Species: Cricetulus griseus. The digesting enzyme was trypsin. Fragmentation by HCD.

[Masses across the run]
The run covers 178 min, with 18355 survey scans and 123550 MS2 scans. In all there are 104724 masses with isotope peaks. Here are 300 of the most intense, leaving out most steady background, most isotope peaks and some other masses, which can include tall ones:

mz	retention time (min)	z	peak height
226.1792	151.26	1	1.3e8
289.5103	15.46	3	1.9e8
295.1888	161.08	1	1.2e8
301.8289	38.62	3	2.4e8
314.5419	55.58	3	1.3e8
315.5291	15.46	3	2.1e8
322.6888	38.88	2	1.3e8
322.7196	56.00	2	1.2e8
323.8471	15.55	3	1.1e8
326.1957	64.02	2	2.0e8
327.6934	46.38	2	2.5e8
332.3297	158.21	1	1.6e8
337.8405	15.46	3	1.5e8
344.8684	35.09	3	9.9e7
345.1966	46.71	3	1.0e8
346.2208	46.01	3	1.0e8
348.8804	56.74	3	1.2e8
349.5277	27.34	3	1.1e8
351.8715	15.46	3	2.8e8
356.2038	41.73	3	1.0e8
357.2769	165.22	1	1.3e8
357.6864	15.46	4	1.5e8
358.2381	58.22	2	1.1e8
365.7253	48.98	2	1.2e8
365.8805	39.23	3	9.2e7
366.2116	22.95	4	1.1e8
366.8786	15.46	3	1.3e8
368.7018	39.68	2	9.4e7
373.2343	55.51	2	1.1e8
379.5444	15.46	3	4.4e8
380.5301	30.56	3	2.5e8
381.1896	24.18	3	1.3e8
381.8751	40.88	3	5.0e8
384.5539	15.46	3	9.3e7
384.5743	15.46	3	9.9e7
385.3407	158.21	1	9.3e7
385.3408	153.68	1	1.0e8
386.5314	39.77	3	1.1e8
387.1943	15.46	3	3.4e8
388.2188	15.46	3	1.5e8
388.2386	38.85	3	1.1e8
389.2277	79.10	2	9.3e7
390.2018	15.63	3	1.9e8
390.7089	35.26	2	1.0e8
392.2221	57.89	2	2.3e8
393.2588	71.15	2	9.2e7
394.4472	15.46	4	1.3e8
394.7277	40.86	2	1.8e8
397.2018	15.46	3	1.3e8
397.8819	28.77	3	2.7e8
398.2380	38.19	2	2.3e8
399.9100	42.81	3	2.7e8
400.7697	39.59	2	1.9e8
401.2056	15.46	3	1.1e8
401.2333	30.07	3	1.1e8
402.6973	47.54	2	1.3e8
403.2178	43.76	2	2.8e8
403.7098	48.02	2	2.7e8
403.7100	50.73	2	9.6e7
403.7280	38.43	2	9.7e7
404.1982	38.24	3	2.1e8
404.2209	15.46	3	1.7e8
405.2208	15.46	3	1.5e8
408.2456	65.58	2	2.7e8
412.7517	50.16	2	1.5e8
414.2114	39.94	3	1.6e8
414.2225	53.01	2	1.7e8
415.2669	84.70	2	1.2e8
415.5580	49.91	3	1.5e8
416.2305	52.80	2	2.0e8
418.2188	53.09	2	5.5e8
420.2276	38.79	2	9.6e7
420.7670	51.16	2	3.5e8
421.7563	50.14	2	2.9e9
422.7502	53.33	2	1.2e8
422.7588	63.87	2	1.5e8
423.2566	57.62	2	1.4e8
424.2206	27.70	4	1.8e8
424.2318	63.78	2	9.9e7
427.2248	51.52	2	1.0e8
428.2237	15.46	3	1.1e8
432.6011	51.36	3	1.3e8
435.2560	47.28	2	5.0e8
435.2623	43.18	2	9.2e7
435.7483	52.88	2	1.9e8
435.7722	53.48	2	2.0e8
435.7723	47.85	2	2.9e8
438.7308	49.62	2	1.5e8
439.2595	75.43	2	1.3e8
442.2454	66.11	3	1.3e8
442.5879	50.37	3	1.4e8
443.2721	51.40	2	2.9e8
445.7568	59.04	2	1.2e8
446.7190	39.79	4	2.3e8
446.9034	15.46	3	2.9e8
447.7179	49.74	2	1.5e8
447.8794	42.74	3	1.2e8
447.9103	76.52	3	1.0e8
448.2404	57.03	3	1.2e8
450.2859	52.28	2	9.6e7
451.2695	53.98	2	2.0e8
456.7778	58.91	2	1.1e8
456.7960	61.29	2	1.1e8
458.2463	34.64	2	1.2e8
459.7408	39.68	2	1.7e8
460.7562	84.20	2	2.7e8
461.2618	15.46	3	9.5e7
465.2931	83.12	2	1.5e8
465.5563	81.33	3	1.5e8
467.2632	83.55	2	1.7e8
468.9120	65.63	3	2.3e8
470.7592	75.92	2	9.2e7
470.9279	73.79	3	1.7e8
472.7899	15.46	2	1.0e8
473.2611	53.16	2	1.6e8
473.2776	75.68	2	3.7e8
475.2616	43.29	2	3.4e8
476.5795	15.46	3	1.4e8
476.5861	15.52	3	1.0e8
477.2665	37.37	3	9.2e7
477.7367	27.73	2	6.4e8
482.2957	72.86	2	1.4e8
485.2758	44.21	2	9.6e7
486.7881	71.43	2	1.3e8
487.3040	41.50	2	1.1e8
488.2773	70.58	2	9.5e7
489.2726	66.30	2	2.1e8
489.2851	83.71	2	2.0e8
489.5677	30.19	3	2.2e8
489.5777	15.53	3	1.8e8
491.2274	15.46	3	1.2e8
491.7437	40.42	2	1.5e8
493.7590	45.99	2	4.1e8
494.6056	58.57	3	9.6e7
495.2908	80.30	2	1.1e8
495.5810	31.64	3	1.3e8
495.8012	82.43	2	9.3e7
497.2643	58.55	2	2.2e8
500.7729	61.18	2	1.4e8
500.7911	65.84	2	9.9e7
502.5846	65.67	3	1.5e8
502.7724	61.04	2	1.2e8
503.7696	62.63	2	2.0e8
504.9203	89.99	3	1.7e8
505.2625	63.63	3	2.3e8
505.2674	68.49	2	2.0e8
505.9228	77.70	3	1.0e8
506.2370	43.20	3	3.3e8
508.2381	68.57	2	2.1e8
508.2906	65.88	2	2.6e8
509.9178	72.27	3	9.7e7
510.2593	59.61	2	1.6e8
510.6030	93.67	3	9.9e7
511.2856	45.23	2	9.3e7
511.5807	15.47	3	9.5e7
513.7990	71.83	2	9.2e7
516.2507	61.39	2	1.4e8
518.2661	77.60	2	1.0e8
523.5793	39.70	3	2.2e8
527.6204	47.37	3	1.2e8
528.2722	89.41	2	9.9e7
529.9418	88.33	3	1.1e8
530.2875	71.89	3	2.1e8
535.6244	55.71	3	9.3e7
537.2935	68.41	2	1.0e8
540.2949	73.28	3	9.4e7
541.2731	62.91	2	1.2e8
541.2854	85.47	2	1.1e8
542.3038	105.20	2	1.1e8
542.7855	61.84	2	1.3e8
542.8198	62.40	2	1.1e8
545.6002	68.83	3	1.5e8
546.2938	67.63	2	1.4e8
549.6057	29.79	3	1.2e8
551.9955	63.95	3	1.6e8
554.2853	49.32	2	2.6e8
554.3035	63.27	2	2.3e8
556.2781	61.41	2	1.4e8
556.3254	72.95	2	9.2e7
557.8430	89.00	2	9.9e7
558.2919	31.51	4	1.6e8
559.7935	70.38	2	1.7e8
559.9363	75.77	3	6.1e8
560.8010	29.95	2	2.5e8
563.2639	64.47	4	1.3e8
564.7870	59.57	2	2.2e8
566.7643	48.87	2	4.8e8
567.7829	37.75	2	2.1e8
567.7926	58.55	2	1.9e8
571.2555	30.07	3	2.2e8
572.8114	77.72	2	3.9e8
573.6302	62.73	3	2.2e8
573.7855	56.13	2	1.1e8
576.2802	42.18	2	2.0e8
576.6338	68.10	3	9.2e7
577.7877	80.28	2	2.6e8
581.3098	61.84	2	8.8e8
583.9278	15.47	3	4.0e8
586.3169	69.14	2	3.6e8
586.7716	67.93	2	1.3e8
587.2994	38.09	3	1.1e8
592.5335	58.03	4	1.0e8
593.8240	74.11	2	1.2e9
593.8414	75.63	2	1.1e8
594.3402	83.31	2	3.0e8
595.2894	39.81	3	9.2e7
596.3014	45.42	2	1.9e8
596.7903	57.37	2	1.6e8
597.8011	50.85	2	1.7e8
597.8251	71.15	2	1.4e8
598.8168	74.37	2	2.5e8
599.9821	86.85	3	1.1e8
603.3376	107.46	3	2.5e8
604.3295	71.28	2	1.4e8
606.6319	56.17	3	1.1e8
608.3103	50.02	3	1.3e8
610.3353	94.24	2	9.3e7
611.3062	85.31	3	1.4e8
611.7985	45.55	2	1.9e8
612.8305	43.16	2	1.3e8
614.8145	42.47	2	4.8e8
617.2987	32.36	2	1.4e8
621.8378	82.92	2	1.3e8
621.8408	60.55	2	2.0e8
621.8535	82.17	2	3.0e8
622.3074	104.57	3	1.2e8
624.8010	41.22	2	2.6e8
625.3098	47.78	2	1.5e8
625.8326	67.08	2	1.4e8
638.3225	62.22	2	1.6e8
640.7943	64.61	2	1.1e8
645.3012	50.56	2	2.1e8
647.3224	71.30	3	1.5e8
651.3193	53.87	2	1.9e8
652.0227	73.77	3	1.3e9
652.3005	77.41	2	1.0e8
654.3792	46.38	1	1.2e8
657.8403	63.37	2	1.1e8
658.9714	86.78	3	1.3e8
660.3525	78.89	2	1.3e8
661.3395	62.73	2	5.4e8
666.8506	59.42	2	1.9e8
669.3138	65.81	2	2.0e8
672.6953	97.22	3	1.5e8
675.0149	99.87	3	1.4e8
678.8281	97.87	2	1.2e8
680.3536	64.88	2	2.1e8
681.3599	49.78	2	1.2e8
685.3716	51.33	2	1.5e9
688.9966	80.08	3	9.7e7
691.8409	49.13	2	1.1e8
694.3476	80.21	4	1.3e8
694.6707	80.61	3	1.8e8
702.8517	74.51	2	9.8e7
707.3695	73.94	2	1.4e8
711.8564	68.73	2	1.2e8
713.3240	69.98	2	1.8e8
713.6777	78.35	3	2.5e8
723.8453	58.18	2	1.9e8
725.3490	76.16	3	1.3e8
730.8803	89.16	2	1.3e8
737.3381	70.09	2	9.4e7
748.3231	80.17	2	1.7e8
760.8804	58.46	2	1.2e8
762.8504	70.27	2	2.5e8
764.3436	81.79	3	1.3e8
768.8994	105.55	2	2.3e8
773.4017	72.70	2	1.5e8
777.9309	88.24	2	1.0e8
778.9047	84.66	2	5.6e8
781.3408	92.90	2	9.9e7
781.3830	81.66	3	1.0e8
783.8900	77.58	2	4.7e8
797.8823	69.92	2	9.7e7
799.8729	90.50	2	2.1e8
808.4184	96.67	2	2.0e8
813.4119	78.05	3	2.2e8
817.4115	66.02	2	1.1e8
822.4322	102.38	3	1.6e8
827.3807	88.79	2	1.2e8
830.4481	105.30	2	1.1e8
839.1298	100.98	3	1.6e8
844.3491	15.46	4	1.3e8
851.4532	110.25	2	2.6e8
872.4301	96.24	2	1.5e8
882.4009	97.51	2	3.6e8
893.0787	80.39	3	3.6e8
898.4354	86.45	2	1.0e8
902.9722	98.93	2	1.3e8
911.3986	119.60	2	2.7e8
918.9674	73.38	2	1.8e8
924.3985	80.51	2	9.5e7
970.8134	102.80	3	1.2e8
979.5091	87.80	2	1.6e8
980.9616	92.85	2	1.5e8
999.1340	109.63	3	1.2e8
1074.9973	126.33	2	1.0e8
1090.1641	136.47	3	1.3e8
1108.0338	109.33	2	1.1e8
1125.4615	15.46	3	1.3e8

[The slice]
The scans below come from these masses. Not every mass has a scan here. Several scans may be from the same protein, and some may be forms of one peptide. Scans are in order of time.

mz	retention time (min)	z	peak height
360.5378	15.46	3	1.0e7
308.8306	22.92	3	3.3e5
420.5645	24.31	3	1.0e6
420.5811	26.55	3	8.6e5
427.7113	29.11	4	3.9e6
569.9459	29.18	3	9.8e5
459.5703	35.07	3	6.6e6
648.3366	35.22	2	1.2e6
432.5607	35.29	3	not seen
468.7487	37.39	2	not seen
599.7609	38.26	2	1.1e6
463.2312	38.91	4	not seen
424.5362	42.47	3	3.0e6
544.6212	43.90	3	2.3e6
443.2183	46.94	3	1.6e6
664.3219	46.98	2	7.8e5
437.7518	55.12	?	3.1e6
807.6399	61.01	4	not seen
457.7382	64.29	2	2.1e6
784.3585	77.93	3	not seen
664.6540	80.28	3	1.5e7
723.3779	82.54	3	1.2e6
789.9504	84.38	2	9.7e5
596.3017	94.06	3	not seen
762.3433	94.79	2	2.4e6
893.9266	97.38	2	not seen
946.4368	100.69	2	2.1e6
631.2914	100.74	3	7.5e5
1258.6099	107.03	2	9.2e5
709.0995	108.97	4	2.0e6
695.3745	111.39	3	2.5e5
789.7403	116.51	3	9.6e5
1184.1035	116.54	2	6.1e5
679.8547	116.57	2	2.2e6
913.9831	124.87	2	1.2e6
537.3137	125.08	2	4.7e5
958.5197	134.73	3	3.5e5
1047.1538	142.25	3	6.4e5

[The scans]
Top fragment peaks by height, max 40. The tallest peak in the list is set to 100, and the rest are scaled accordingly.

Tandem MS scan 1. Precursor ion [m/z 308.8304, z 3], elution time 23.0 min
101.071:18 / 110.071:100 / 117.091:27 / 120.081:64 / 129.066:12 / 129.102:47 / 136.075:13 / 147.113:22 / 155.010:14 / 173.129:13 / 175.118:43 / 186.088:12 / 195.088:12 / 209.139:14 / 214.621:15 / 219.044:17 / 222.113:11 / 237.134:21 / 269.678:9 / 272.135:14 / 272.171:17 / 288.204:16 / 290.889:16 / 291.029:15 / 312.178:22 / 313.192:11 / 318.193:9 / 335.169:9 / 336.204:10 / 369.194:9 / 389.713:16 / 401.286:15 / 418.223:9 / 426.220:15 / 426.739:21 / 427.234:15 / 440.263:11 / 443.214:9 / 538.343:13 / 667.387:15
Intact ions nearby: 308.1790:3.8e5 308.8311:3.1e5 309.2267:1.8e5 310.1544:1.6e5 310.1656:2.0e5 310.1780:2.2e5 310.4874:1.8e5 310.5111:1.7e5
Assigned peaks:
ion	m/z
imm(H)	110.07
y1	175.12
y3(2+)	222.11
b2	272.14
b3	369.19
y3	443.21
Possible sequences:
  RDPLHMR: 80%
Source protein: NAD(P)H oxidoreductase RTN4IP1, mitochondrial (Rtn4ip1, G3GXJ0), if the peptide is right

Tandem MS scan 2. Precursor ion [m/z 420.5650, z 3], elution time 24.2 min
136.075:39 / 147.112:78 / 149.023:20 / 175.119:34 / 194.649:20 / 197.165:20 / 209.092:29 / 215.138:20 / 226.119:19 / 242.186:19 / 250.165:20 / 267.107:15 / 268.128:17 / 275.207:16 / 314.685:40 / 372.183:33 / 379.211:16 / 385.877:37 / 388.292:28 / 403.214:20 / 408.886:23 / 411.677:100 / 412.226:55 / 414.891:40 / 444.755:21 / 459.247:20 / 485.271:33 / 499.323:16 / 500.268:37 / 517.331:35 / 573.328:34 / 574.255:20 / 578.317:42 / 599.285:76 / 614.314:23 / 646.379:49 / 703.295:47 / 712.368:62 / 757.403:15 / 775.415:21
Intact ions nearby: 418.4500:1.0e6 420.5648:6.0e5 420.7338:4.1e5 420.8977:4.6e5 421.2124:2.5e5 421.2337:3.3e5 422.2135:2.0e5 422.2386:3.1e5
Assigned peaks:
ion	m/z
y1	147.11
y3(2+)	194.65
b2-NH3	226.12
int. LK	242.19
y4-H2O(2+)	250.17
y2	275.21
y5-H2O(2+)	314.69
b3	372.18
y6-H2O(2+)	379.21
y3	388.29
precursor-NH3(3+)	414.89
y7(2+)	444.76
b4	485.27
y4-H2O	499.32
y8-H2O(2+)	500.27
y4	517.33
y9(2+)	573.33
b5	614.31
y5	646.38
y6-H2O	757.40
y6	775.42
Possible sequences:
  NKELEEELKK: 99%
Source protein: C-Jun-amino-terminal kinase-interacting protein 4 (Spag9, A0A9J7G9G2)

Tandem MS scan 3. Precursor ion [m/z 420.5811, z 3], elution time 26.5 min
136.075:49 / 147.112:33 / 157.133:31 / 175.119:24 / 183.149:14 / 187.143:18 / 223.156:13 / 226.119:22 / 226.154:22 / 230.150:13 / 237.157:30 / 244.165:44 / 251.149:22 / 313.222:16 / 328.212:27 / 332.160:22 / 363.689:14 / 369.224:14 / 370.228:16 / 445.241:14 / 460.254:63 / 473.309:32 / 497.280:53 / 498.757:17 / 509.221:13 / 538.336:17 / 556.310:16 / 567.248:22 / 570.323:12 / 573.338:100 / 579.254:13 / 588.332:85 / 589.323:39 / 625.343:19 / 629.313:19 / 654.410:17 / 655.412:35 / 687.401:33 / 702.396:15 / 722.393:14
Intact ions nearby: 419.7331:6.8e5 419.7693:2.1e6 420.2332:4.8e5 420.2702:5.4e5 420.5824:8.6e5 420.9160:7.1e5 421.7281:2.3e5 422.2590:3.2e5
Assigned peaks:
ion	m/z
imm(Y)	136.08
y1	147.11
b2	226.15
int. TK	230.15
y4(2+)	237.16
y2	244.17
int. PYA	332.16
int. PYAI	445.24
b4	460.25
y4	473.31
b5-NH3	556.31
y5-H2O	570.32
b5	573.34
y5	588.33
y6	687.40
Possible sequences:
  KPYAIVDTKPK: 99%
Source protein: NADH dehydrogenase [ubiquinone] 1 beta subcomplex subunit 6 (Ndufb6, A0A061IFB8)

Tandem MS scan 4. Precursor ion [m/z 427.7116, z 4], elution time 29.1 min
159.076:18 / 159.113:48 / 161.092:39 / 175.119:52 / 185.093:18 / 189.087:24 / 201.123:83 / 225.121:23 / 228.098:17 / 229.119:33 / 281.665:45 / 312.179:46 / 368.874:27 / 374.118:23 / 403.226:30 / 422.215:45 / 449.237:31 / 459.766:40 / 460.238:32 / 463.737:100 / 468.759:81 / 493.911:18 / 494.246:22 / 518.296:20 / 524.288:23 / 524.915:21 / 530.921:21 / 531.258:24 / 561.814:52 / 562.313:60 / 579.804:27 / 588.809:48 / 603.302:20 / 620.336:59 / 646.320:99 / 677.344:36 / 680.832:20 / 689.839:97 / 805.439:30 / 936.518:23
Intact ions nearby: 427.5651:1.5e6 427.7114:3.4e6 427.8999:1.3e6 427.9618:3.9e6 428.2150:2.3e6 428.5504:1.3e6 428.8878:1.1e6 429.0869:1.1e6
Assigned peaks:
ion	m/z
int. TS-CO	161.09
y1	175.12
int. TS	189.09
a2	201.12
y3(2+)	225.12
b2	229.12
y4(2+)	281.67
y2	312.18
int. DEE	374.12
y6(2+)	403.23
y3	449.24
y7(2+)	459.77
y12(3+)	493.91
y12(3+) isotope	494.25
y8(2+)	524.29
y4	562.31
y9-H2O(2+)	579.80
y9(2+)	588.81
y10(2+)	646.32
y5	677.34
y11-H2O(2+)	680.83
y11(2+)	689.84
y6	805.44
Possible sequences:
  VETSDEEIKDLHHR: 99%
Source protein: Epoxide hydrolase (LOC100758590, A0A8C2QP60)

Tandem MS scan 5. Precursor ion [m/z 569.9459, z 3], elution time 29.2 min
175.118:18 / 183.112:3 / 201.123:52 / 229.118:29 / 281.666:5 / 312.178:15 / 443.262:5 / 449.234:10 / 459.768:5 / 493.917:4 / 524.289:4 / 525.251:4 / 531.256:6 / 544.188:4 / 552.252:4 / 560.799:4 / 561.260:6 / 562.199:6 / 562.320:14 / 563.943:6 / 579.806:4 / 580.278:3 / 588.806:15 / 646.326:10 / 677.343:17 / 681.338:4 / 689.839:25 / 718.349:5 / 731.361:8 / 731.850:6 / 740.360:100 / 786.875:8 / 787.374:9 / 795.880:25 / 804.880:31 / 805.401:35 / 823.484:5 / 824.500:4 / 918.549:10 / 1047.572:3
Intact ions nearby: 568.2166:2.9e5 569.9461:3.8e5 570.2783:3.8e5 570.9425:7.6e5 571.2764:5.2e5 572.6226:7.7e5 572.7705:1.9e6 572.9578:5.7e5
Same neutral mass as scan 4, at another charge and at about the same time. Recurring here: scan 4's y4, y4(2+), y5, y7(2+), y8(2+), y9(2+), y10(2+) and y11(2+).
Assigned peaks:
ion	m/z
y1	175.12
a2	201.12
b2	229.12
y4(2+)	281.67
y2	312.18
y3	449.23
y7(2+)	459.77
y8(2+)	524.29
y4	562.32
precursor-H2O(3+)	563.94
y9-H2O(2+)	579.81
y9(2+)	588.81
y10(2+)	646.33
y5	677.34
y11-NH3(2+)	681.34
y11(2+)	689.84
y12-H2O(2+)	731.36
y12-NH3(2+)	731.85
y12(2+)	740.36
y13-H2O(2+)	795.88
y13(2+)	804.88
y8	1047.57
Possible sequences:
  VETSDEEIKDLHHR: 99%
Source protein: Epoxide hydrolase (LOC100758590, A0A8C2QP60)

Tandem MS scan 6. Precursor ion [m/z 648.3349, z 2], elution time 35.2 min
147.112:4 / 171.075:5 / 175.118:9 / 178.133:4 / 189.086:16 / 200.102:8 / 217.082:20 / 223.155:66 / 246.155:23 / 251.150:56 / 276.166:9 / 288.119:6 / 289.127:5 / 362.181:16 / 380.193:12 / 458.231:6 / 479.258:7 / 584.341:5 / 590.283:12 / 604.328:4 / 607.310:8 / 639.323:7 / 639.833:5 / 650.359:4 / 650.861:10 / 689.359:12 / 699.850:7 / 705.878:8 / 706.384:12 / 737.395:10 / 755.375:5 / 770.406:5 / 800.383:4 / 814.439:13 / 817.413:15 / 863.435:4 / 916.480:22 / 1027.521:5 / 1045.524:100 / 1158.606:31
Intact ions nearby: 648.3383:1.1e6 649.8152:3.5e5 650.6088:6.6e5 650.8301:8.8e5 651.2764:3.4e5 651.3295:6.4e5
Assigned peaks:
ion	m/z
y1	175.12
a2	223.16
b2	251.15
y2	276.17
b3-H2O	362.18
b3	380.19
b4	479.26
y5	590.28
b5	607.31
precursor-H2O(2+)	639.32
y6	689.36
b6	706.38
y7-NH3	800.38
y7	817.41
y8	916.48
y9-H2O	1027.52
y9	1045.52
y10	1158.61
Possible sequences:
  HIEVQVGQETR: 99%
Source protein: C-Jun-amino-terminal kinase-interacting protein 4 (Spag9, A0A9J7G9G2)

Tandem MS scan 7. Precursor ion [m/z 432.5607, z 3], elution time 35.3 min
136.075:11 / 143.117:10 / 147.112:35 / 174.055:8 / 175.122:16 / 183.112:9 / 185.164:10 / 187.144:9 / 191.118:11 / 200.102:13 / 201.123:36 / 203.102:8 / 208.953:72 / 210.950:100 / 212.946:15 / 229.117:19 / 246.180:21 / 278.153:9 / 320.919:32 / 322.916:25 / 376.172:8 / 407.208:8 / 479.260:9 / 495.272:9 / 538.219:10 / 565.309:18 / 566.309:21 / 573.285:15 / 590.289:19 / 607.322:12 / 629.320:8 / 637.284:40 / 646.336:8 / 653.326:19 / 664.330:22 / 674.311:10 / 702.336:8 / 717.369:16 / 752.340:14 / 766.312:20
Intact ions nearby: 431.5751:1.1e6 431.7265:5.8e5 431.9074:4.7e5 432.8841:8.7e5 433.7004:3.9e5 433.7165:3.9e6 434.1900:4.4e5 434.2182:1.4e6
The same neutral mass as scan 6, in a different charge state and at about the same time. Recurring here: scan 6's b4, b5, y1 and y5.
Assigned peaks:
ion	m/z
y1	175.12
b4	479.26
y5	590.29
b5	607.32
Possible sequences:
  HIEVQVGQETR: 90%
Source protein: C-Jun-amino-terminal kinase-interacting protein 4 (Spag9, A0A9J7G9G2)

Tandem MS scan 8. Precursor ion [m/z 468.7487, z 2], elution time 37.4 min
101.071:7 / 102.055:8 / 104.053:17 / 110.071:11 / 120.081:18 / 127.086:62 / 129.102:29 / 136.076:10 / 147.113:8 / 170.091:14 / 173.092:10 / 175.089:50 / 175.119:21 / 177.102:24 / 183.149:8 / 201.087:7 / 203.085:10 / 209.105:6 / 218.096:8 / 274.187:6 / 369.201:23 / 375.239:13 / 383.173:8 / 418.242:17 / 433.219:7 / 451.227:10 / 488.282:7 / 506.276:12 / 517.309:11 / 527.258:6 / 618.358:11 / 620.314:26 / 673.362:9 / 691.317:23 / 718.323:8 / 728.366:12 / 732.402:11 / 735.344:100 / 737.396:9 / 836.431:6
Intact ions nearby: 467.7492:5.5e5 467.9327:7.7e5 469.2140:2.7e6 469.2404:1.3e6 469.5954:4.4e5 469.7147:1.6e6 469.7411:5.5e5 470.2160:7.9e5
Assigned peaks:
ion	m/z
imm(F)	120.08
y1	175.12
a2	177.10
y4	418.24
y5	517.31
y6	618.36
y7	732.40
Possible sequences:
  GFNTVATAR: 90%
Source protein: Epoxide hydrolase (LOC100758590, A0A8C2QP60)

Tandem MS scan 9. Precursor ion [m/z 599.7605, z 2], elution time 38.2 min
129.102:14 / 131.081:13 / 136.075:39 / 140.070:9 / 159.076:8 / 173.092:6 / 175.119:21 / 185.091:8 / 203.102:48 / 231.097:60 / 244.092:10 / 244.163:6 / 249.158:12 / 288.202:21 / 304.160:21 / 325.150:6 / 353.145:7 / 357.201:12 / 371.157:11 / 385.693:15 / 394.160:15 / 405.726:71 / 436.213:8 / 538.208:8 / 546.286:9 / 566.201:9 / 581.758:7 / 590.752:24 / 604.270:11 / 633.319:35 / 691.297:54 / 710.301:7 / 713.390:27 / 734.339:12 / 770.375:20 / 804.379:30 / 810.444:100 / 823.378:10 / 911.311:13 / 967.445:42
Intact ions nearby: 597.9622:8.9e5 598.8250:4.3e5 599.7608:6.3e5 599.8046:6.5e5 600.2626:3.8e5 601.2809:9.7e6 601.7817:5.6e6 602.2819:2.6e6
Assigned peaks:
ion	m/z
y1	175.12
y2	288.20
y6(2+)	385.69
y7(2+)	436.21
a5	538.21
y4	546.29
b5	566.20
precursor-H2O(2+)	590.75
y5	633.32
y6	770.38
b8	911.31
Possible sequences:
  C(pyrocam)PSTHSEELR: 70%
Source protein: Glutamate--cysteine ligase regulatory subunit (Gclm, A0A8C2LMV7), if the peptide is right

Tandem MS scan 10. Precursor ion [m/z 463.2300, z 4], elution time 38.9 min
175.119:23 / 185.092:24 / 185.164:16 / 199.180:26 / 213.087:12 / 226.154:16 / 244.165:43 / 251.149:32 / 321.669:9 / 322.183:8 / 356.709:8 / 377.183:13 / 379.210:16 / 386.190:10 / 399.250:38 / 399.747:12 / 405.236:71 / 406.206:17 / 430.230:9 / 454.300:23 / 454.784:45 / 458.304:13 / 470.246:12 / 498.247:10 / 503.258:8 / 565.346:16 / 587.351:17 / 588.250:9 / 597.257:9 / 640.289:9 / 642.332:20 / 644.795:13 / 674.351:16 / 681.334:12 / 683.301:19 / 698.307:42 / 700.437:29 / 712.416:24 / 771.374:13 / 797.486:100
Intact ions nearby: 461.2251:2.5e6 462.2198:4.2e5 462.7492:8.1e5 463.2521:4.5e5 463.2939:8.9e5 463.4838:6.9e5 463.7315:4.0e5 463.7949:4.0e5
Assigned peaks:
ion	m/z
y1	175.12
b2	251.15
y6(2+)	321.67
y7-H2O(2+)	377.18
b3	379.21
y7(2+)	386.19
y4	470.25
y9-NH3(2+)	498.25
y6	642.33
y7	771.37
Possible sequences:
  LHQLSGSDQLEATAHSR: 90%
Source protein: C-Jun-amino-terminal kinase-interacting protein 4 (Spag9, A0A9J7G9G2)
Probably co-isolated: KPLEAVLR/2 at m/z 463.29, with b2 226.15, y4 458.30, y5 587.35, y6 700.44, y7 797.49

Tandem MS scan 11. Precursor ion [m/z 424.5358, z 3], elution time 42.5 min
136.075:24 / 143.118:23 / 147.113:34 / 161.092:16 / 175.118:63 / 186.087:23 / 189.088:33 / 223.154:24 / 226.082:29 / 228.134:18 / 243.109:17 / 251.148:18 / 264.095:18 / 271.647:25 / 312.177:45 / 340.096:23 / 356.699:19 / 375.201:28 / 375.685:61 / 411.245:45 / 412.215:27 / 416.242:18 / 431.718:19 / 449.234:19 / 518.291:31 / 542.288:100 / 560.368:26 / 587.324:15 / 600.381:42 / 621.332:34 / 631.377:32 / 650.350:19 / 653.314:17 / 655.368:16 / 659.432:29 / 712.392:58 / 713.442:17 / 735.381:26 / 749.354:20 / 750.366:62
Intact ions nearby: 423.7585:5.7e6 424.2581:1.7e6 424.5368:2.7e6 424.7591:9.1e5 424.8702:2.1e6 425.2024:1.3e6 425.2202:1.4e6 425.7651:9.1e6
Assigned peaks:
ion	m/z
y1	175.12
b2-H2O	226.08
int. GQG	243.11
y4(2+)	271.65
y2	312.18
y6(2+)	356.70
y3	411.25
y7-NH3(2+)	412.22
y8(2+)	449.23
y4	542.29
y5	655.37
y6	712.39
Possible sequences:
  ENMGQGIMVHR: 99%
Source protein: Epoxide hydrolase (LOC100758590, A0A8C2QP60)

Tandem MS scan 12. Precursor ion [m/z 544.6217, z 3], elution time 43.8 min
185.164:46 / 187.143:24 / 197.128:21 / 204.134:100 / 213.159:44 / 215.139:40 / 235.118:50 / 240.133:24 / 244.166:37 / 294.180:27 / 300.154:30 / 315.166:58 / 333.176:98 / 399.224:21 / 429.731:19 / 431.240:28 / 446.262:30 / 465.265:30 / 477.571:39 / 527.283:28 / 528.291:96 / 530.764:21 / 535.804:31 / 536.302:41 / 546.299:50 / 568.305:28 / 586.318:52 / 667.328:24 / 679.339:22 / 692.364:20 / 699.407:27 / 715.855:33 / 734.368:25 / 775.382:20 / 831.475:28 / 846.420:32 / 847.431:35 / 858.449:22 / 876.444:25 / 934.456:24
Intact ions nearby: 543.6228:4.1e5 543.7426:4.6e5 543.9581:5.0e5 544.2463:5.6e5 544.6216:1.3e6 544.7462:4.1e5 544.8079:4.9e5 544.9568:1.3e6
Assigned peaks:
ion	m/z
b2-NH3	240.13
y2	294.18
y3	431.24
y4	528.29
b5-H2O	568.31
b5	586.32
b6	699.41
b12-H2O(2+)	734.37
Possible sequences:
  KQVETLNQYPHFK: 90%
Source protein: Epoxide hydrolase (LOC100758590, A0A8C2QP60)

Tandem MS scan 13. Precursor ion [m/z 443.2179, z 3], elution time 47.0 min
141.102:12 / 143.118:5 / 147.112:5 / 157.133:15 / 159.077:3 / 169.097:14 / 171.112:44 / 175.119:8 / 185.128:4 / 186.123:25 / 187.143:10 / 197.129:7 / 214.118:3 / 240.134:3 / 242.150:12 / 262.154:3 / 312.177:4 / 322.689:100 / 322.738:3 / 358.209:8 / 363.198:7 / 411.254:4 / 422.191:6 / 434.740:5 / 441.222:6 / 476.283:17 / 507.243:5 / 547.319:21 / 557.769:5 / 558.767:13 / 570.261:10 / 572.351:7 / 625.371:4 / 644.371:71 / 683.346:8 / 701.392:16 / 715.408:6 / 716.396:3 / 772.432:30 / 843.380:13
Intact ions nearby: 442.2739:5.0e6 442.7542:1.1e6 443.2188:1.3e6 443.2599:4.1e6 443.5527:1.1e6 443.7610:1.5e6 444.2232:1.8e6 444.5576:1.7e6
Assigned peaks:
ion	m/z
y1	175.12
a2	186.12
b2	214.12
y2	312.18
y6(2+)	422.19
y3	441.22
y8(2+)	507.24
y9(2+)	557.77
y4	570.26
y5	683.35
y6	843.38
Possible sequences:
  NVTGLC(cam)LEEHR: 99%
Source protein: Large ribosomal subunit protein mL66 (LOC113832540, A0A9J7EYW3)
Probably co-isolated: LGAPALTSR/2 at m/z 443.26, with b2 171.11, b3 242.15, y3 363.20, y4 476.28, y5 547.32, y6 644.37, y7 715.41, y8 772.43

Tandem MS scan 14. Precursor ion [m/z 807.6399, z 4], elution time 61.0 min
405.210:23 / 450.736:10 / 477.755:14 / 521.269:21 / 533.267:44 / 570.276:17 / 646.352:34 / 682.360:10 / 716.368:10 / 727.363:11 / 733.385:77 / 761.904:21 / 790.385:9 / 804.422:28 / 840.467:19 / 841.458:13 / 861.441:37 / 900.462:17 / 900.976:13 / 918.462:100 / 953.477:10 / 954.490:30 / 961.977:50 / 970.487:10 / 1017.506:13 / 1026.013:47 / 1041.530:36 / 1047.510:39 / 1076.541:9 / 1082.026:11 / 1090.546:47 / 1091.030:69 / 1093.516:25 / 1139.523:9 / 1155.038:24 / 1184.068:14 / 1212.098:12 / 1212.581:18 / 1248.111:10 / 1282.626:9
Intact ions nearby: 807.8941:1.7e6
Assigned peaks:
ion	m/z
y3	405.21
y9-H2O(2+)	450.74
b9(2+)	477.76
b10(2+)	521.27
y4	533.27
y5	646.35
y6-NH3	716.37
b7	727.36
y6	733.39
b14(2+)	761.90
y7	804.42
b8	840.47
y8	861.44
y9-H2O	900.46
y9	918.46
b18-NH3(2+)	953.48
b9	954.49
b18(2+)	961.98
b19-NH3(2+)	1017.51
b19(2+)	1026.01
b10	1041.53
y10	1047.51
b20-NH3(2+)	1082.03
b20(2+)	1090.55
y20(2+)	1093.52
b21(2+)	1155.04
Possible sequences:
  SDSLRPALNSPVERPSTDQEEGGASLQTER selected as M+1: 98%
Source protein: E3 ubiquitin-protein ligase AMFR (Amfr, A0A8C2QKB6)

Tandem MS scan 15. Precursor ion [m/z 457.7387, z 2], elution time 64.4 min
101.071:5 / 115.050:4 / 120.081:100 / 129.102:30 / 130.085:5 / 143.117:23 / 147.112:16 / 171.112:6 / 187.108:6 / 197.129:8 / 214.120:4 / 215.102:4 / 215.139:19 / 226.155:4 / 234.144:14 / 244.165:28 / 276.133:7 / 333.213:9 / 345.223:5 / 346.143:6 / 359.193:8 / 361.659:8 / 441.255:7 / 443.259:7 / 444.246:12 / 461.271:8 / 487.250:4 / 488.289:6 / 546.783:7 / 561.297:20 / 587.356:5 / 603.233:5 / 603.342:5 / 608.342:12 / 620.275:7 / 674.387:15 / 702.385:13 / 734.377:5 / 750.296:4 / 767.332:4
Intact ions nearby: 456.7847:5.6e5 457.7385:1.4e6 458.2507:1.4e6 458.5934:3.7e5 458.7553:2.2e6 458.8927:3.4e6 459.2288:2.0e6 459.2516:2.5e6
Assigned peaks: no ion series assigned
Possible sequences: not identified

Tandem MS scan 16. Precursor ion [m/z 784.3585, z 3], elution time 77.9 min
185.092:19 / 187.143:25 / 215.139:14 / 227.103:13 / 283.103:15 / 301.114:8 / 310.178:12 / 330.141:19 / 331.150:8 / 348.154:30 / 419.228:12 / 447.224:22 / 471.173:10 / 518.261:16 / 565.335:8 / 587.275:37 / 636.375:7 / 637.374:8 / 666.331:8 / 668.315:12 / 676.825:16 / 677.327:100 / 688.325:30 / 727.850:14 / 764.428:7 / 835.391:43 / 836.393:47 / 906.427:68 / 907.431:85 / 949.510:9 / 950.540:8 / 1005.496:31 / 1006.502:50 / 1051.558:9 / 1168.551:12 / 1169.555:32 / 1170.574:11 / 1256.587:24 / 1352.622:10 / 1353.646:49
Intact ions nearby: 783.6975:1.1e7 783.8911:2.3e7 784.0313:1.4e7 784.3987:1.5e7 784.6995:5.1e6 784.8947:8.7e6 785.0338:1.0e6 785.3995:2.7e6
Assigned peaks:
ion	m/z
b3-H2O	283.10
b3	301.11
y2	310.18
y5	565.34
y6	636.38
y6 isotope	637.37
y7	764.43
y9	949.51
Possible sequences:
  EGNPEEDLTADQ(deam)TNAQAAALYK selected as M+1: 55%
  EGNPEEDLTADQTN(deam)AQAAALYK selected as M+1: 20%
  EGNPEEDLTADQTNAQAAALYK selected as M+2: 10%
Source protein: Macrophage-capping protein (Capg, A0A8C2LBR7)

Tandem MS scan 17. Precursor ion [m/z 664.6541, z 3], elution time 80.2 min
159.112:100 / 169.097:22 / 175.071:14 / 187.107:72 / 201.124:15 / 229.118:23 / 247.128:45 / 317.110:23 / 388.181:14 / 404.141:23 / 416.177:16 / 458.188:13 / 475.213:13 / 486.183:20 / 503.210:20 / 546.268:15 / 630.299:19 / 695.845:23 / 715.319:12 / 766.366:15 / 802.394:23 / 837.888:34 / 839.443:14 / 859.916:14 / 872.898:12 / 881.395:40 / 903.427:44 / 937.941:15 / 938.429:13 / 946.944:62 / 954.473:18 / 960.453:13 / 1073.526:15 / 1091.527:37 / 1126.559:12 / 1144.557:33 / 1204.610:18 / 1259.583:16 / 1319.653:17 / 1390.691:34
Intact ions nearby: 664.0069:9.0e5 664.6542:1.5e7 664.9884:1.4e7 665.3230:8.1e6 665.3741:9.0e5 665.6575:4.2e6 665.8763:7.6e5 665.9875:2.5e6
Assigned peaks:
ion	m/z
a2	159.11
b2-H2O	169.10
int. SS	175.07
b2	187.11
y2-H2O	229.12
y2	247.13
int. SDN	317.11
int. SSDN	404.14
int. SDNV	416.18
a5	475.21
b5-NH3	486.18
b5	503.21
y9(2+)	546.27
y12(2+)	695.85
b14(2+)	766.37
y14(2+)	802.39
y7	839.44
y15(2+)	859.92
y16(2+)	903.43
y17-H2O(2+)	937.94
y17-NH3(2+)	938.43
y17(2+)	946.94
y8	954.47
y9-H2O	1073.53
y9	1091.53
y10	1204.61
y11	1319.65
y12	1390.69
Possible sequences:
  VSSDNVADLHDKYSTLDL: 99%
Source protein: Proteasome subunit beta (Psmb5, G3HRD9)

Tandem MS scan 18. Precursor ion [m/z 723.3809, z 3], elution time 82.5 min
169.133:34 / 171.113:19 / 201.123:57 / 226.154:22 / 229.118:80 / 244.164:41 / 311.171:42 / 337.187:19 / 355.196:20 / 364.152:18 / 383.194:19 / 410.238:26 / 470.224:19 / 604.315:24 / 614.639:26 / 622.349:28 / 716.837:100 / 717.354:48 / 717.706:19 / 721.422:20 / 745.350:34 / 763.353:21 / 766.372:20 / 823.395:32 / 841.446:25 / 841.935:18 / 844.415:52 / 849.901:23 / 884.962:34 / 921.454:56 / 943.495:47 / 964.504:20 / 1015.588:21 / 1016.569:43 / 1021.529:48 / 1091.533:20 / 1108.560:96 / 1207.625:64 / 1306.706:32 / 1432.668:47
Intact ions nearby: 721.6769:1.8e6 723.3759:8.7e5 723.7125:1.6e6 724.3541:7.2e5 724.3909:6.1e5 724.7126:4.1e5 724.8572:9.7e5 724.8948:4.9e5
Assigned peaks:
ion	m/z
int. LS	201.12
y2-H2O	226.15
int. EV	229.12
y2	244.16
int. SEF	364.15
b4-NH3	383.19
b5-NH3	470.22
y11(2+)	604.32
y5	622.35
precursor-NH3(3+)	717.71
y6	721.42
b7-H2O	745.35
b7	763.35
y15(2+)	841.45
b8-H2O	844.42
y16(2+)	884.96
b9-H2O	943.50
y8	964.50
y9	1021.53
y10-NH3	1091.53
y10	1108.56
y11	1207.63
y12	1306.71
Possible sequences:
  QGTLSEFVVVSGNEVSYKPK: 99%
Source protein: NAD(P)H oxidoreductase RTN4IP1, mitochondrial (Rtn4ip1, G3GXJ0)

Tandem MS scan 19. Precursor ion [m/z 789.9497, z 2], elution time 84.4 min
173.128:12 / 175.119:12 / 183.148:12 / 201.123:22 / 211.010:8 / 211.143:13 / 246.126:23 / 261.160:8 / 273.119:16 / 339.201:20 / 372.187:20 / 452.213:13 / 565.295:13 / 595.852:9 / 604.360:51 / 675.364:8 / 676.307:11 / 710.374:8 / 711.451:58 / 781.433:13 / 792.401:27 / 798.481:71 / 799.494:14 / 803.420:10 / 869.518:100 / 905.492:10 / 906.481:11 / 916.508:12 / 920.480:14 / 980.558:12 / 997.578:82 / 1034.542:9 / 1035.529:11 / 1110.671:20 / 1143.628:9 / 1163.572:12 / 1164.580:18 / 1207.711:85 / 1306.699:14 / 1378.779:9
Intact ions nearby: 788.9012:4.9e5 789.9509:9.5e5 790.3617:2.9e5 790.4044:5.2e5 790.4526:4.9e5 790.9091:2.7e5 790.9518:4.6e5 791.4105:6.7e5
Assigned peaks:
ion	m/z
a2	173.13
y1	175.12
int. PL-CO	183.15
b2	201.12
int. PL	211.14
int. TGN	273.12
int. PLQ	339.20
b4	372.19
b5-NH3	452.21
b6-NH3	565.30
y12-NH3(2+)	595.85
y12(2+)	604.36
b7	710.37
y7	711.45
y8	798.48
y9	869.52
y10-NH3	980.56
y10	997.58
y11	1110.67
y12	1207.71
y14	1378.78
Possible sequences:
  VTGNPLQASPVALGVR: 99%
Source protein: Activator of 90 kDa heat shock protein ATPase-like 2 (H671_1g3231, G3I8E0)

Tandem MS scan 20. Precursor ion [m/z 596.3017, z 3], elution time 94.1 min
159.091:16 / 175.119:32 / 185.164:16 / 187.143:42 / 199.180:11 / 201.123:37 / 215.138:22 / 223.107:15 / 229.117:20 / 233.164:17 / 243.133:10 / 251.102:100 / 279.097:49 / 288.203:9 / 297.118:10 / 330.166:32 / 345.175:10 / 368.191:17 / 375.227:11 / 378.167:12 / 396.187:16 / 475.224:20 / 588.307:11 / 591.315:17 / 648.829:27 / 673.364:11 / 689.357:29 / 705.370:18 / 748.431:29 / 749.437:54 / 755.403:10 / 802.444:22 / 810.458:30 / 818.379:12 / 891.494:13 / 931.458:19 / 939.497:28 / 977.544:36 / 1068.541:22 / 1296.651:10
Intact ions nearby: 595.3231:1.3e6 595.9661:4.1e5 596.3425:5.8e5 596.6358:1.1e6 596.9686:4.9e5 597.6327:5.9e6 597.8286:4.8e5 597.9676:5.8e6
Assigned peaks:
ion	m/z
y1	175.12
a2	251.10
b2	279.10
y2	288.20
b3	378.17
y10(2+)	591.32
y11(2+)	648.83
y12(2+)	705.37
y7	810.46
y8	939.50
y9	1068.54
y11	1296.65
Possible sequences:
  DYVIDLEEGSQHLIR: 99%
Source protein: DNA replication complex GINS protein SLD5 (I79_010104, G3HHI5)

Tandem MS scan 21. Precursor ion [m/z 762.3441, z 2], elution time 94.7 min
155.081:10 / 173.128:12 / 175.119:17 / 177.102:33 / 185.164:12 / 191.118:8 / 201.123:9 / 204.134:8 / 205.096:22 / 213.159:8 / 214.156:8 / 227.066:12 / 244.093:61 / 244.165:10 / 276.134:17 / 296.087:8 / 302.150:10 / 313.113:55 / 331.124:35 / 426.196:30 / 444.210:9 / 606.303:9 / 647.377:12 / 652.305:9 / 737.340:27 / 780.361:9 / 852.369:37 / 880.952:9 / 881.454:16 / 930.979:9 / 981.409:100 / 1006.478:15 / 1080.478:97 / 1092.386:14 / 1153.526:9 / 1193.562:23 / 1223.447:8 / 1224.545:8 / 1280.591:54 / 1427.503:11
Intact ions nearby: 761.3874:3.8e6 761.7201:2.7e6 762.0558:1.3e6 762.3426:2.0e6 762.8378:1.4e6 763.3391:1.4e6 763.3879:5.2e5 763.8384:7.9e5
Assigned peaks:
ion	m/z
int. SL-CO	173.13
y1	175.12
int. LV-CO	185.16
int. SL	201.12
int. LV	213.16
b2-NH3	227.07
b2	244.09
b3-H2O	313.11
b3	331.12
b4-H2O	426.20
b4	444.21
y5	606.30
y6	737.34
y7	852.37
y8	981.41
y9	1080.48
y10	1193.56
y11	1280.59
Possible sequences:
  DQSLVEDMNSMVR: 99%
Source protein: Phospholipase B-like (Plbd2, G3I6T1)

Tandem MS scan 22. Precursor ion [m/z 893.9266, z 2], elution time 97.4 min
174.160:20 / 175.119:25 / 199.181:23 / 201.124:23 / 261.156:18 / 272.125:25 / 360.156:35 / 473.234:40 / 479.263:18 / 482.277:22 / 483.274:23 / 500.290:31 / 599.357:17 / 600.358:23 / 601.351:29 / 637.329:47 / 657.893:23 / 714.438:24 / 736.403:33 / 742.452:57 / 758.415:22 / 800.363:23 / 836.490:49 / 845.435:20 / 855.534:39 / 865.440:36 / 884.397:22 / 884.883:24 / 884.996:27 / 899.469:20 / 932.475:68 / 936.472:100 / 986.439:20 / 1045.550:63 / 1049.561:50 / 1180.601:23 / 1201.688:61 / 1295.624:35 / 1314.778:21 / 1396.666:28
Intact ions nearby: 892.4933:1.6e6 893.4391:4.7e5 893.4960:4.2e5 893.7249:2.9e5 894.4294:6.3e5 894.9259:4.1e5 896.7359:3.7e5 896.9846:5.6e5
Assigned peaks:
ion	m/z
y2	261.16
b3-H2O	272.13
int. DMI	360.16
y4	479.26
y6	637.33
y7	736.40
y8	865.44
y9	936.47
y10	1049.56
y11	1180.60
y12	1295.62
y13	1396.67
Possible sequences:
  STTTTDMIAEVGTAFNK: 99%
Source protein: ATP-dependent (S)-NAD(P)H-hydrate dehydratase (Naxd, A0A8C2M7B4)

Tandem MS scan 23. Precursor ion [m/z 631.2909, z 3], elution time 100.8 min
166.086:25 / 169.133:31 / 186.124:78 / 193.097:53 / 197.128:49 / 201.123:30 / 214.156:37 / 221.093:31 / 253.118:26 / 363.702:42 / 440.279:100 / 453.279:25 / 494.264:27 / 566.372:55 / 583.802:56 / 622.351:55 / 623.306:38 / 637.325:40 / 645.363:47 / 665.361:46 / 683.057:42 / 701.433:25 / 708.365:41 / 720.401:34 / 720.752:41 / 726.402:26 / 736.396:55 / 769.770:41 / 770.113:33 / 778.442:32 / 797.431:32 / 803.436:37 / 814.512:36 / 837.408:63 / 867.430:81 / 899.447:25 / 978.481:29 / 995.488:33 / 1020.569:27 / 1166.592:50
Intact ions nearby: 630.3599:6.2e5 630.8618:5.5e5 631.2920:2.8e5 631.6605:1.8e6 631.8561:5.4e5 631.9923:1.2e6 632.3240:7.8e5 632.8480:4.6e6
Assigned peaks:
ion	m/z
a2	193.10
b2	221.09
y5	637.33
y6	708.37
y7	837.41
Possible sequences:
  GYSYDLEVQEAYDLAR: 90%
Source protein: Proteasome subunit beta (Psmb5, G3HRD9)
Probably co-isolated: AGKPVIC(cam)ATQMLESM(ox)IK/3 at m/z 631.66, with b5 453.28, y4 494.26, y5 623.31, b7 726.40, y6 736.40, b8 797.43, y7 867.43, y8 995.49

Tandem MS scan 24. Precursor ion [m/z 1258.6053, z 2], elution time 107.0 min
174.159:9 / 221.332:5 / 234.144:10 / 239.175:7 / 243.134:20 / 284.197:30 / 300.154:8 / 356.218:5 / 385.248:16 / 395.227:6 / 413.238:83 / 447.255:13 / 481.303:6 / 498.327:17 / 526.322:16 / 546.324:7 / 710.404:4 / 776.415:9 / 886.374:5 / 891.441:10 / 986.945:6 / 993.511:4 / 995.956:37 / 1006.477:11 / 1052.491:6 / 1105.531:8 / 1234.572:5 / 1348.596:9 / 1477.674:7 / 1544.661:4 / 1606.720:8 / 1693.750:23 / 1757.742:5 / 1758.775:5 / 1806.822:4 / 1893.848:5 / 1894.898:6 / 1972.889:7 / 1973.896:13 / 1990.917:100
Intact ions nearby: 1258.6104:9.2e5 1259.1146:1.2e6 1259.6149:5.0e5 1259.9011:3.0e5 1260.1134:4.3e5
Assigned peaks:
ion	m/z
y2	234.14
int. IE	243.13
b3	284.20
int. LIE	356.22
b4-H2O	395.23
b4	413.24
y4	447.26
a5	498.33
b5	526.32
y5	546.32
b7	710.40
y7	776.42
y8	891.44
y18-H2O(2+)	986.95
y18(2+)	995.96
y9	1006.48
y19(2+)	1052.49
y10	1105.53
y11	1234.57
y13	1477.67
y14	1606.72
y15	1693.75
y16	1806.82
y17	1893.85
y18-H2O	1972.89
y18-NH3	1973.90
y18	1990.92
Possible sequences:
  GLIEIPSLSEENEVDDTEVNVSK: 99%
Source protein: Activator of 90 kDa heat shock protein ATPase-like 2 (H671_1g3231, G3I8E0)

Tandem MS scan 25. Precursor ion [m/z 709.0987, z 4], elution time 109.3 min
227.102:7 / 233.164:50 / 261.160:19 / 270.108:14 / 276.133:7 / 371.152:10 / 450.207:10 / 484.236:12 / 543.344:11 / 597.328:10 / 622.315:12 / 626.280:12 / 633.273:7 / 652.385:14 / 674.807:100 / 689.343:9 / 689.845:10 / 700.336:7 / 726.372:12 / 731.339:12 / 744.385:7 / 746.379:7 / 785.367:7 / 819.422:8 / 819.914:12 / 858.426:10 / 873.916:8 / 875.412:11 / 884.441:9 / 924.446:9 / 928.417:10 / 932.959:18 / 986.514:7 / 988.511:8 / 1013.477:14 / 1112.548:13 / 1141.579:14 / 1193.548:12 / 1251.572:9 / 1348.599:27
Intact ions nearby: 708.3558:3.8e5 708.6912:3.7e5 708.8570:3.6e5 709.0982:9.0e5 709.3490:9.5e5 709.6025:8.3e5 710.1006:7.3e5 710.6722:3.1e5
Assigned peaks:
ion	m/z
a2	233.16
b2	261.16
int. PGD	270.11
int. PGDT	371.15
y11(3+)	450.21
int. PGDTI	484.24
y10(2+)	626.28
y5	633.27
y11(2+)	674.81
b7-H2O	726.37
y12(2+)	731.34
b7	744.39
y23(3+)	858.43
y15(2+)	873.92
y16(2+)	924.45
b9	986.51
y10	1251.57
y11	1348.60
Possible sequences:
  IFPGDTILETGEVIPPMKDFPDQHH: 90%
Source protein: NADH dehydrogenase [ubiquinone] 1 beta subcomplex subunit 6 (Ndufb6, A0A061IFB8)

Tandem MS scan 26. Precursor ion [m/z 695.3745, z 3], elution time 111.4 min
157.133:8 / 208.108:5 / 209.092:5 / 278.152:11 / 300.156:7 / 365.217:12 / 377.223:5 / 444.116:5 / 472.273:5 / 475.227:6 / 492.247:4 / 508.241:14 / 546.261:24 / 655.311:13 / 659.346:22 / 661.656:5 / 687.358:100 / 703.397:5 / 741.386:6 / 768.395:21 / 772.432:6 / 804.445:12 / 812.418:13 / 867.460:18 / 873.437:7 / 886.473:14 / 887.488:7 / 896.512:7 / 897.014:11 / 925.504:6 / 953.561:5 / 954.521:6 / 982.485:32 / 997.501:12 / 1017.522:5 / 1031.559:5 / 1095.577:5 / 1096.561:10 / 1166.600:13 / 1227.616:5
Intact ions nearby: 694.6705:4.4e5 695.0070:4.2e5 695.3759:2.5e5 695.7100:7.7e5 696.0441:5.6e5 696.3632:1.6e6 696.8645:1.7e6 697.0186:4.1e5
Assigned peaks:
ion	m/z
y4	475.23
y5	546.26
y6	659.35
y7	772.43
y8	886.47
b9	954.52
y9	1017.52
y11-NH3	1227.62
Possible sequences:
  EKLSPLTANLMNLLAENGR: 90%
Source protein: ATP synthase peripheral stalk subunit OSCP, mitochondrial (Atp5po, A0A9J7FYF9)
Probably co-isolated: QPALDVLYDVMK/2 at m/z 696.36, with y2 278.15, y3 377.22, y4 492.25, y5 655.31, y6 768.40, y7 867.46, y8 982.49, y9 1095.58

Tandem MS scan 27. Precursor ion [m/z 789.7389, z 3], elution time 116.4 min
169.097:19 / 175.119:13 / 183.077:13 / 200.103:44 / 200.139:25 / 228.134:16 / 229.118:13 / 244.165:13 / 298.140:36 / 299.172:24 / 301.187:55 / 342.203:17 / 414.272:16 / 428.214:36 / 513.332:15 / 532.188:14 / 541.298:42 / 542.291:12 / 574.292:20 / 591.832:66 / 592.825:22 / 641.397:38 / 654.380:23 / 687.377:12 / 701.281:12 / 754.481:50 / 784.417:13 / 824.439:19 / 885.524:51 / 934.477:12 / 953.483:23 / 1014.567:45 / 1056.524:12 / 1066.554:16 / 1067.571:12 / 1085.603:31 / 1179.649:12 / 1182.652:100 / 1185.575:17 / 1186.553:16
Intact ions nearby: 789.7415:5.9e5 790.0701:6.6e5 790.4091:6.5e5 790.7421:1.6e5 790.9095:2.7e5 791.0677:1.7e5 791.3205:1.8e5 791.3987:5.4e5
Assigned peaks:
ion	m/z
int. PA	169.10
b2-NH3	183.08
b2	200.10
int. QV-CO	200.14
int. QV	228.13
int. VE	229.12
y2	244.17
int. EPA	298.14
b3	299.17
y3	301.19
int. VEI	342.20
y4	414.27
b4	428.21
b5	541.30
y11(2+)	591.83
y6	641.40
b6	654.38
y7	754.48
y8	885.52
y9	1014.57
b10	1056.52
y10	1085.60
y11	1182.65
Possible sequences:
  AQVEIITDGEEPAEMIQVLGPK: 99%
Source protein: Macrophage-capping protein (Capg, A0A8C2LBR7)

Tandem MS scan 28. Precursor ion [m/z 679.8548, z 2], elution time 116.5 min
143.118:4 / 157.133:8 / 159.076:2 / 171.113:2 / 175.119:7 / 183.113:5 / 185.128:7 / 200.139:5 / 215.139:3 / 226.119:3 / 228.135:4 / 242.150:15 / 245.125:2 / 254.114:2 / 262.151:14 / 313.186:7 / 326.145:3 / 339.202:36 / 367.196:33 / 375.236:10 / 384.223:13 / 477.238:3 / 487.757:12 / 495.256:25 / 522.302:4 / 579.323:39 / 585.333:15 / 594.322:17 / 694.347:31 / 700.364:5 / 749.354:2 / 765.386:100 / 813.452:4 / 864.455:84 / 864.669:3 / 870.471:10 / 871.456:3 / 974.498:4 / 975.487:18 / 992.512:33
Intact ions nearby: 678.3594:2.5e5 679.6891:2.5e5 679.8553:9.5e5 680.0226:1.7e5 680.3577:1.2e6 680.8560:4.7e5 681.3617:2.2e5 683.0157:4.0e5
Assigned peaks:
ion	m/z
int. VA-CO	143.12
int. AL-CO	157.13
int. VA	171.11
y1	175.12
int. AL	185.13
int. QV-CO	200.14
a3	226.12
int. QV	228.14
int. LQ	242.15
y2-NH3	245.13
b3	254.11
y2	262.15
int. ALQ	313.19
a4	339.20
b4	367.20
y3	375.24
int. AALQ	384.22
b5-H2O	477.24
y9-H2O(2+)	487.76
b5	495.26
y4	522.30
y5	579.32
b6	594.32
y6	694.35
y7	765.39
y8	864.46
y9-H2O	974.50
y9-NH3	975.49
y9	992.51
Possible sequences:
  (pyro)-QAALQVADGFISR: 99%
Source protein: Macrophage-capping protein (Capg, A0A8C2LBR7)

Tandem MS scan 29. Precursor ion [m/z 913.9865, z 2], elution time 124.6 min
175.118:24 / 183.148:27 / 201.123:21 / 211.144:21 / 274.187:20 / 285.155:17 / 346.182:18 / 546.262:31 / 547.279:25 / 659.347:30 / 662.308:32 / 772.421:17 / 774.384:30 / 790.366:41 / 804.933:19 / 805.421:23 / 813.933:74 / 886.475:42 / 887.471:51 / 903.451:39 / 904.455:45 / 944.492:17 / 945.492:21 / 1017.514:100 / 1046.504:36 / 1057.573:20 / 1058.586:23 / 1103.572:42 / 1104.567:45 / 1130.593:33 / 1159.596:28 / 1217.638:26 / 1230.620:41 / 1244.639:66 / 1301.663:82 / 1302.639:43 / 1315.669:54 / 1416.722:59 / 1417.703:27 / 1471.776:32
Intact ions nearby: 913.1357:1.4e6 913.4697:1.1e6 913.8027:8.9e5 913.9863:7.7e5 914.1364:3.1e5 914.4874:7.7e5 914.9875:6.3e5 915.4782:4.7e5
Compared with scan 26, this peptide measures about 257.14 Da lighter. Recurring here: scan 26's y5, y6, y7, y8 and y9.
Assigned peaks:
ion	m/z
y1	175.12
int. PL-CO	183.15
b2	201.12
int. PL	211.14
y3	346.18
y5	546.26
y6	659.35
y7	772.42
y15-H2O(2+)	804.93
y15-NH3(2+)	805.42
y15(2+)	813.93
y8	886.48
y9	1017.51
y10	1130.59
y11	1244.64
y12	1315.67
y13	1416.72
Possible sequences:
  LSPLTANLMNLLAENGR: 99%
Source protein: ATP synthase peripheral stalk subunit OSCP, mitochondrial (Atp5po, A0A9J7FYF9)
Probably co-isolated: RNDFQLIGIQDGYLSLLQDSGEVR/3 at m/z 912.80, with y2 274.19, y5 547.28, y6 662.31, b6 774.38, y7 790.37, b7 887.47, y8 903.45, b8 944.49, b9 1057.57, y10 1103.57

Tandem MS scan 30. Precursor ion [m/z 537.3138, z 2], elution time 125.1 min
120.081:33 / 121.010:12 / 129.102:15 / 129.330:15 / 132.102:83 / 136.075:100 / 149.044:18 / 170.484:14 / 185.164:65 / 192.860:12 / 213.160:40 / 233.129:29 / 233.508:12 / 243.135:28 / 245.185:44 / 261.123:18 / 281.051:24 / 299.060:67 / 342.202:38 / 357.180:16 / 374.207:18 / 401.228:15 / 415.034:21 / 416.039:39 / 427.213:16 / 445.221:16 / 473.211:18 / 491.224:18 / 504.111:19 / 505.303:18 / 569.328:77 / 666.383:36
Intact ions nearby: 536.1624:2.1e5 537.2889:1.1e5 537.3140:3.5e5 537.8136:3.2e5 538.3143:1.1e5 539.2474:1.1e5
Assigned peaks:
ion	m/z
y1	132.10
imm(Y)	136.08
a2	185.16
b2	213.16
int. PY-CO	233.13
int. IE	243.14
y2	245.19
int. PY	261.12
b3	342.20
int. PYL	374.21
y4	505.30
b5	569.33
b6	666.38
Possible sequences:
  VIEINPYLL: 99%
Source protein: Proteasome subunit beta (Psmb5, G3HRD9)

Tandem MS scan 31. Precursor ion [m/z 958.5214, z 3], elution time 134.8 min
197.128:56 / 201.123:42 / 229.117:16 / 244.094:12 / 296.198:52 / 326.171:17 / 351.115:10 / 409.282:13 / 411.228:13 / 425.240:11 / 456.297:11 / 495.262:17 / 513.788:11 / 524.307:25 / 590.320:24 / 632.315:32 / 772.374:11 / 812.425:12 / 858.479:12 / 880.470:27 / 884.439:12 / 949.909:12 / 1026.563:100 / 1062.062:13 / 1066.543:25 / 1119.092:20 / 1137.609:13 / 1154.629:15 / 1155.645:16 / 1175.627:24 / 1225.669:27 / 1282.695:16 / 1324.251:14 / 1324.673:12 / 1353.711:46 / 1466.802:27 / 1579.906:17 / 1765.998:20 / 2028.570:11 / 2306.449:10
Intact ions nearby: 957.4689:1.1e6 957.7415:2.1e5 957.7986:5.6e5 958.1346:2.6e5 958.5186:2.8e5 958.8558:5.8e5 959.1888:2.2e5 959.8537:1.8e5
Assigned peaks:
ion	m/z
int. PV	197.13
a2	201.12
b2	229.12
int. ADG	244.09
int. PVV	296.20
b3	326.17
int. IPVV	409.28
b4	425.24
y4	495.26
y9(2+)	513.79
b5	524.31
y5	632.32
y7	858.48
y9	1026.56
y20(2+)	1119.09
y10-NH3	1137.61
y10	1154.63
y21(2+)	1175.63
y11	1282.70
y12	1353.71
y13	1466.80
y14	1579.91
y15	1766.00
Possible sequences:
  DIPVVIDADGLWLIAQQPALIHGYQK: 99%
Source protein: ATP-dependent (S)-NAD(P)H-hydrate dehydratase (Naxd, A0A8C2M7B4)

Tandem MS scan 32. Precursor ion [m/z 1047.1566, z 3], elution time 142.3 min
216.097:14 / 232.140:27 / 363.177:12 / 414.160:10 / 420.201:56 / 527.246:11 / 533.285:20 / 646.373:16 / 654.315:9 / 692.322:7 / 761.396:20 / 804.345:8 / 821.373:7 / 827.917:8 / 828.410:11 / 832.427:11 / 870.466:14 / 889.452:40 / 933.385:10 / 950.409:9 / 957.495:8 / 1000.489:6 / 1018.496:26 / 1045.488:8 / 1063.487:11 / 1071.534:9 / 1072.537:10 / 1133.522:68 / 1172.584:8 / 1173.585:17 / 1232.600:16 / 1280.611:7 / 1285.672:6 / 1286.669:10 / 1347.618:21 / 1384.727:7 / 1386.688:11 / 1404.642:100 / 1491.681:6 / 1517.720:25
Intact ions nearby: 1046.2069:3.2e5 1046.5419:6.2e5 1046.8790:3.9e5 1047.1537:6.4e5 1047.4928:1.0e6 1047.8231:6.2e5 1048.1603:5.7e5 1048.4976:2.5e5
Assigned peaks:
ion	m/z
b2	216.10
y2	232.14
y3	363.18
b4-H2O	414.16
y4	420.20
b5-H2O	527.25
y5	533.29
y6	646.37
b6	692.32
y7	761.40
b7-NH3	804.35
b7	821.37
y8	832.43
y9	889.45
b8-NH3	933.39
b8	950.41
y10-H2O	1000.49
y10	1018.50
b9-H2O	1045.49
b9	1063.49
y11	1133.52
y12	1232.60
y13	1347.62
y14	1404.64
y15	1517.72
Possible sequences:
  NTESLFEELSSAGSGLIGDVDEGADLLGMGR: 99%
Source protein: C-Jun-amino-terminal kinase-interacting protein 4 (Spag9, A0A9J7G9G2)

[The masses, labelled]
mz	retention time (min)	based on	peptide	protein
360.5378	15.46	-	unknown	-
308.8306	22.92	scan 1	RDPLHMR (uncertain)	Rtn4ip1, if the peptide is right
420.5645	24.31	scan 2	NKELEEELKK	Spag9
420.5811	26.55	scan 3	KPYAIVDTKPK	Ndufb6
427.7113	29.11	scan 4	VETSDEEIKDLHHR	Epoxide hydrolase (A0A8C2QP60)
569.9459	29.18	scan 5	VETSDEEIKDLHHR	Epoxide hydrolase (A0A8C2QP60)
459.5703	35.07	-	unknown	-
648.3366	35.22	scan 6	HIEVQVGQETR	Spag9
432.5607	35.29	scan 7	HIEVQVGQETR	Spag9
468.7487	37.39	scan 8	GFNTVATAR	Epoxide hydrolase (A0A8C2QP60)
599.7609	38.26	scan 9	C(pyrocam)PSTHSEELR (uncertain)	Gclm, if the peptide is right
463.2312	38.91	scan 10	LHQLSGSDQLEATAHSR	Spag9
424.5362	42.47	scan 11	ENMGQGIMVHR	Epoxide hydrolase (A0A8C2QP60)
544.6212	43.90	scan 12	KQVETLNQYPHFK	Epoxide hydrolase (A0A8C2QP60)
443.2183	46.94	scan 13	NVTGLC(cam)LEEHR	Large ribosomal subunit protein mL66 (A0A9J7EYW3)
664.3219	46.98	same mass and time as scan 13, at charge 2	NVTGLC(cam)LEEHR	Large ribosomal subunit protein mL66 (A0A9J7EYW3)
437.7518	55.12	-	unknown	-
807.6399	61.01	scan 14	SDSLRPALNSPVERPSTDQEEGGASLQTER selected as M+1	Amfr
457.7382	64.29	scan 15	unknown	-
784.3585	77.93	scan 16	EGNPEEDLTADQ(deam)TNAQAAALYK selected as M+1 (uncertain)	Capg
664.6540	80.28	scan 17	VSSDNVADLHDKYSTLDL	Psmb5
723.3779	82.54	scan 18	QGTLSEFVVVSGNEVSYKPK	Rtn4ip1
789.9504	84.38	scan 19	VTGNPLQASPVALGVR	Activator of 90 kDa heat shock protein ATPase-like 2 (G3I8E0)
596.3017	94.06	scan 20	DYVIDLEEGSQHLIR	DNA replication complex GINS protein SLD5 (G3HHI5)
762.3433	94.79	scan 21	DQSLVEDMNSMVR	Plbd2
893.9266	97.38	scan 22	STTTTDMIAEVGTAFNK	Naxd
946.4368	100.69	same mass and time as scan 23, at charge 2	GYSYDLEVQEAYDLAR	Psmb5
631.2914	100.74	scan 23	GYSYDLEVQEAYDLAR	Psmb5
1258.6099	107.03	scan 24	GLIEIPSLSEENEVDDTEVNVSK	Activator of 90 kDa heat shock protein ATPase-like 2 (G3I8E0)
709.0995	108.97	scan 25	IFPGDTILETGEVIPPMKDFPDQHH	Ndufb6
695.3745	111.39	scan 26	EKLSPLTANLMNLLAENGR	Atp5po
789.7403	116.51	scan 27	AQVEIITDGEEPAEMIQVLGPK	Capg
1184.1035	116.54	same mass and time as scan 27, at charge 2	AQVEIITDGEEPAEMIQVLGPK	Capg
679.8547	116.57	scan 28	(pyro)-QAALQVADGFISR	Capg
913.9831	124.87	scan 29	LSPLTANLMNLLAENGR	Atp5po
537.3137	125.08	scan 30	VIEINPYLL	Psmb5
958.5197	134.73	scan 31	DIPVVIDADGLWLIAQQPALIHGYQK	Naxd
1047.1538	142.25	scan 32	NTESLFEELSSAGSGLIGDVDEGADLLGMGR	Spag9

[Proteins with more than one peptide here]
- Scans 2, 6, 7, 10 and 32: 4 peptides of C-Jun-amino-terminal kinase-interacting protein 4 (Spag9, A0A9J7G9G2). These scans cover residues 179-195, 316-326, 378-408 and 466-475 of its 1334 residues.
- Scans 3 and 25: 2 peptides of NADH dehydrogenase [ubiquinone] 1 beta subcomplex subunit 6 (Ndufb6, A0A061IFB8). These scans cover residues 93-128 of its 128 residues.
- Scans 4, 5, 8, 11 and 12: 4 peptides of Epoxide hydrolase (LOC100758590, A0A8C2QP60). These scans cover residues 53-66, 105-117, 198-206 and 376-386 of its 455 residues.
- Scans 16, 27 and 28: 3 peptides of Macrophage-capping protein (Capg, A0A8C2LBR7). These scans cover residues 207-228, 233-254 and 308-320 of its 349 residues.
- Scans 17, 23 and 30: 3 peptides of Proteasome subunit beta (Psmb5, G3HRD9). These scans cover residues 93-101, 201-216 and 246-263 of its 263 residues.
- Scans 19 and 24: 2 peptides of Activator of 90 kDa heat shock protein ATPase-like 2 (H671_1g3231, G3I8E0). These scans cover residues 96-118 and 175-190 of its 325 residues.
- Scans 22 and 31: 2 peptides of ATP-dependent (S)-NAD(P)H-hydrate dehydratase (Naxd, A0A8C2M7B4). These scans cover residues 196-221 and 348-364 of its 368 residues.
- Scans 26 and 29: 2 peptides of ATP synthase peripheral stalk subunit OSCP, mitochondrial (Atp5po, A0A9J7FYF9). These scans cover residues 142-160 of its 256 residues.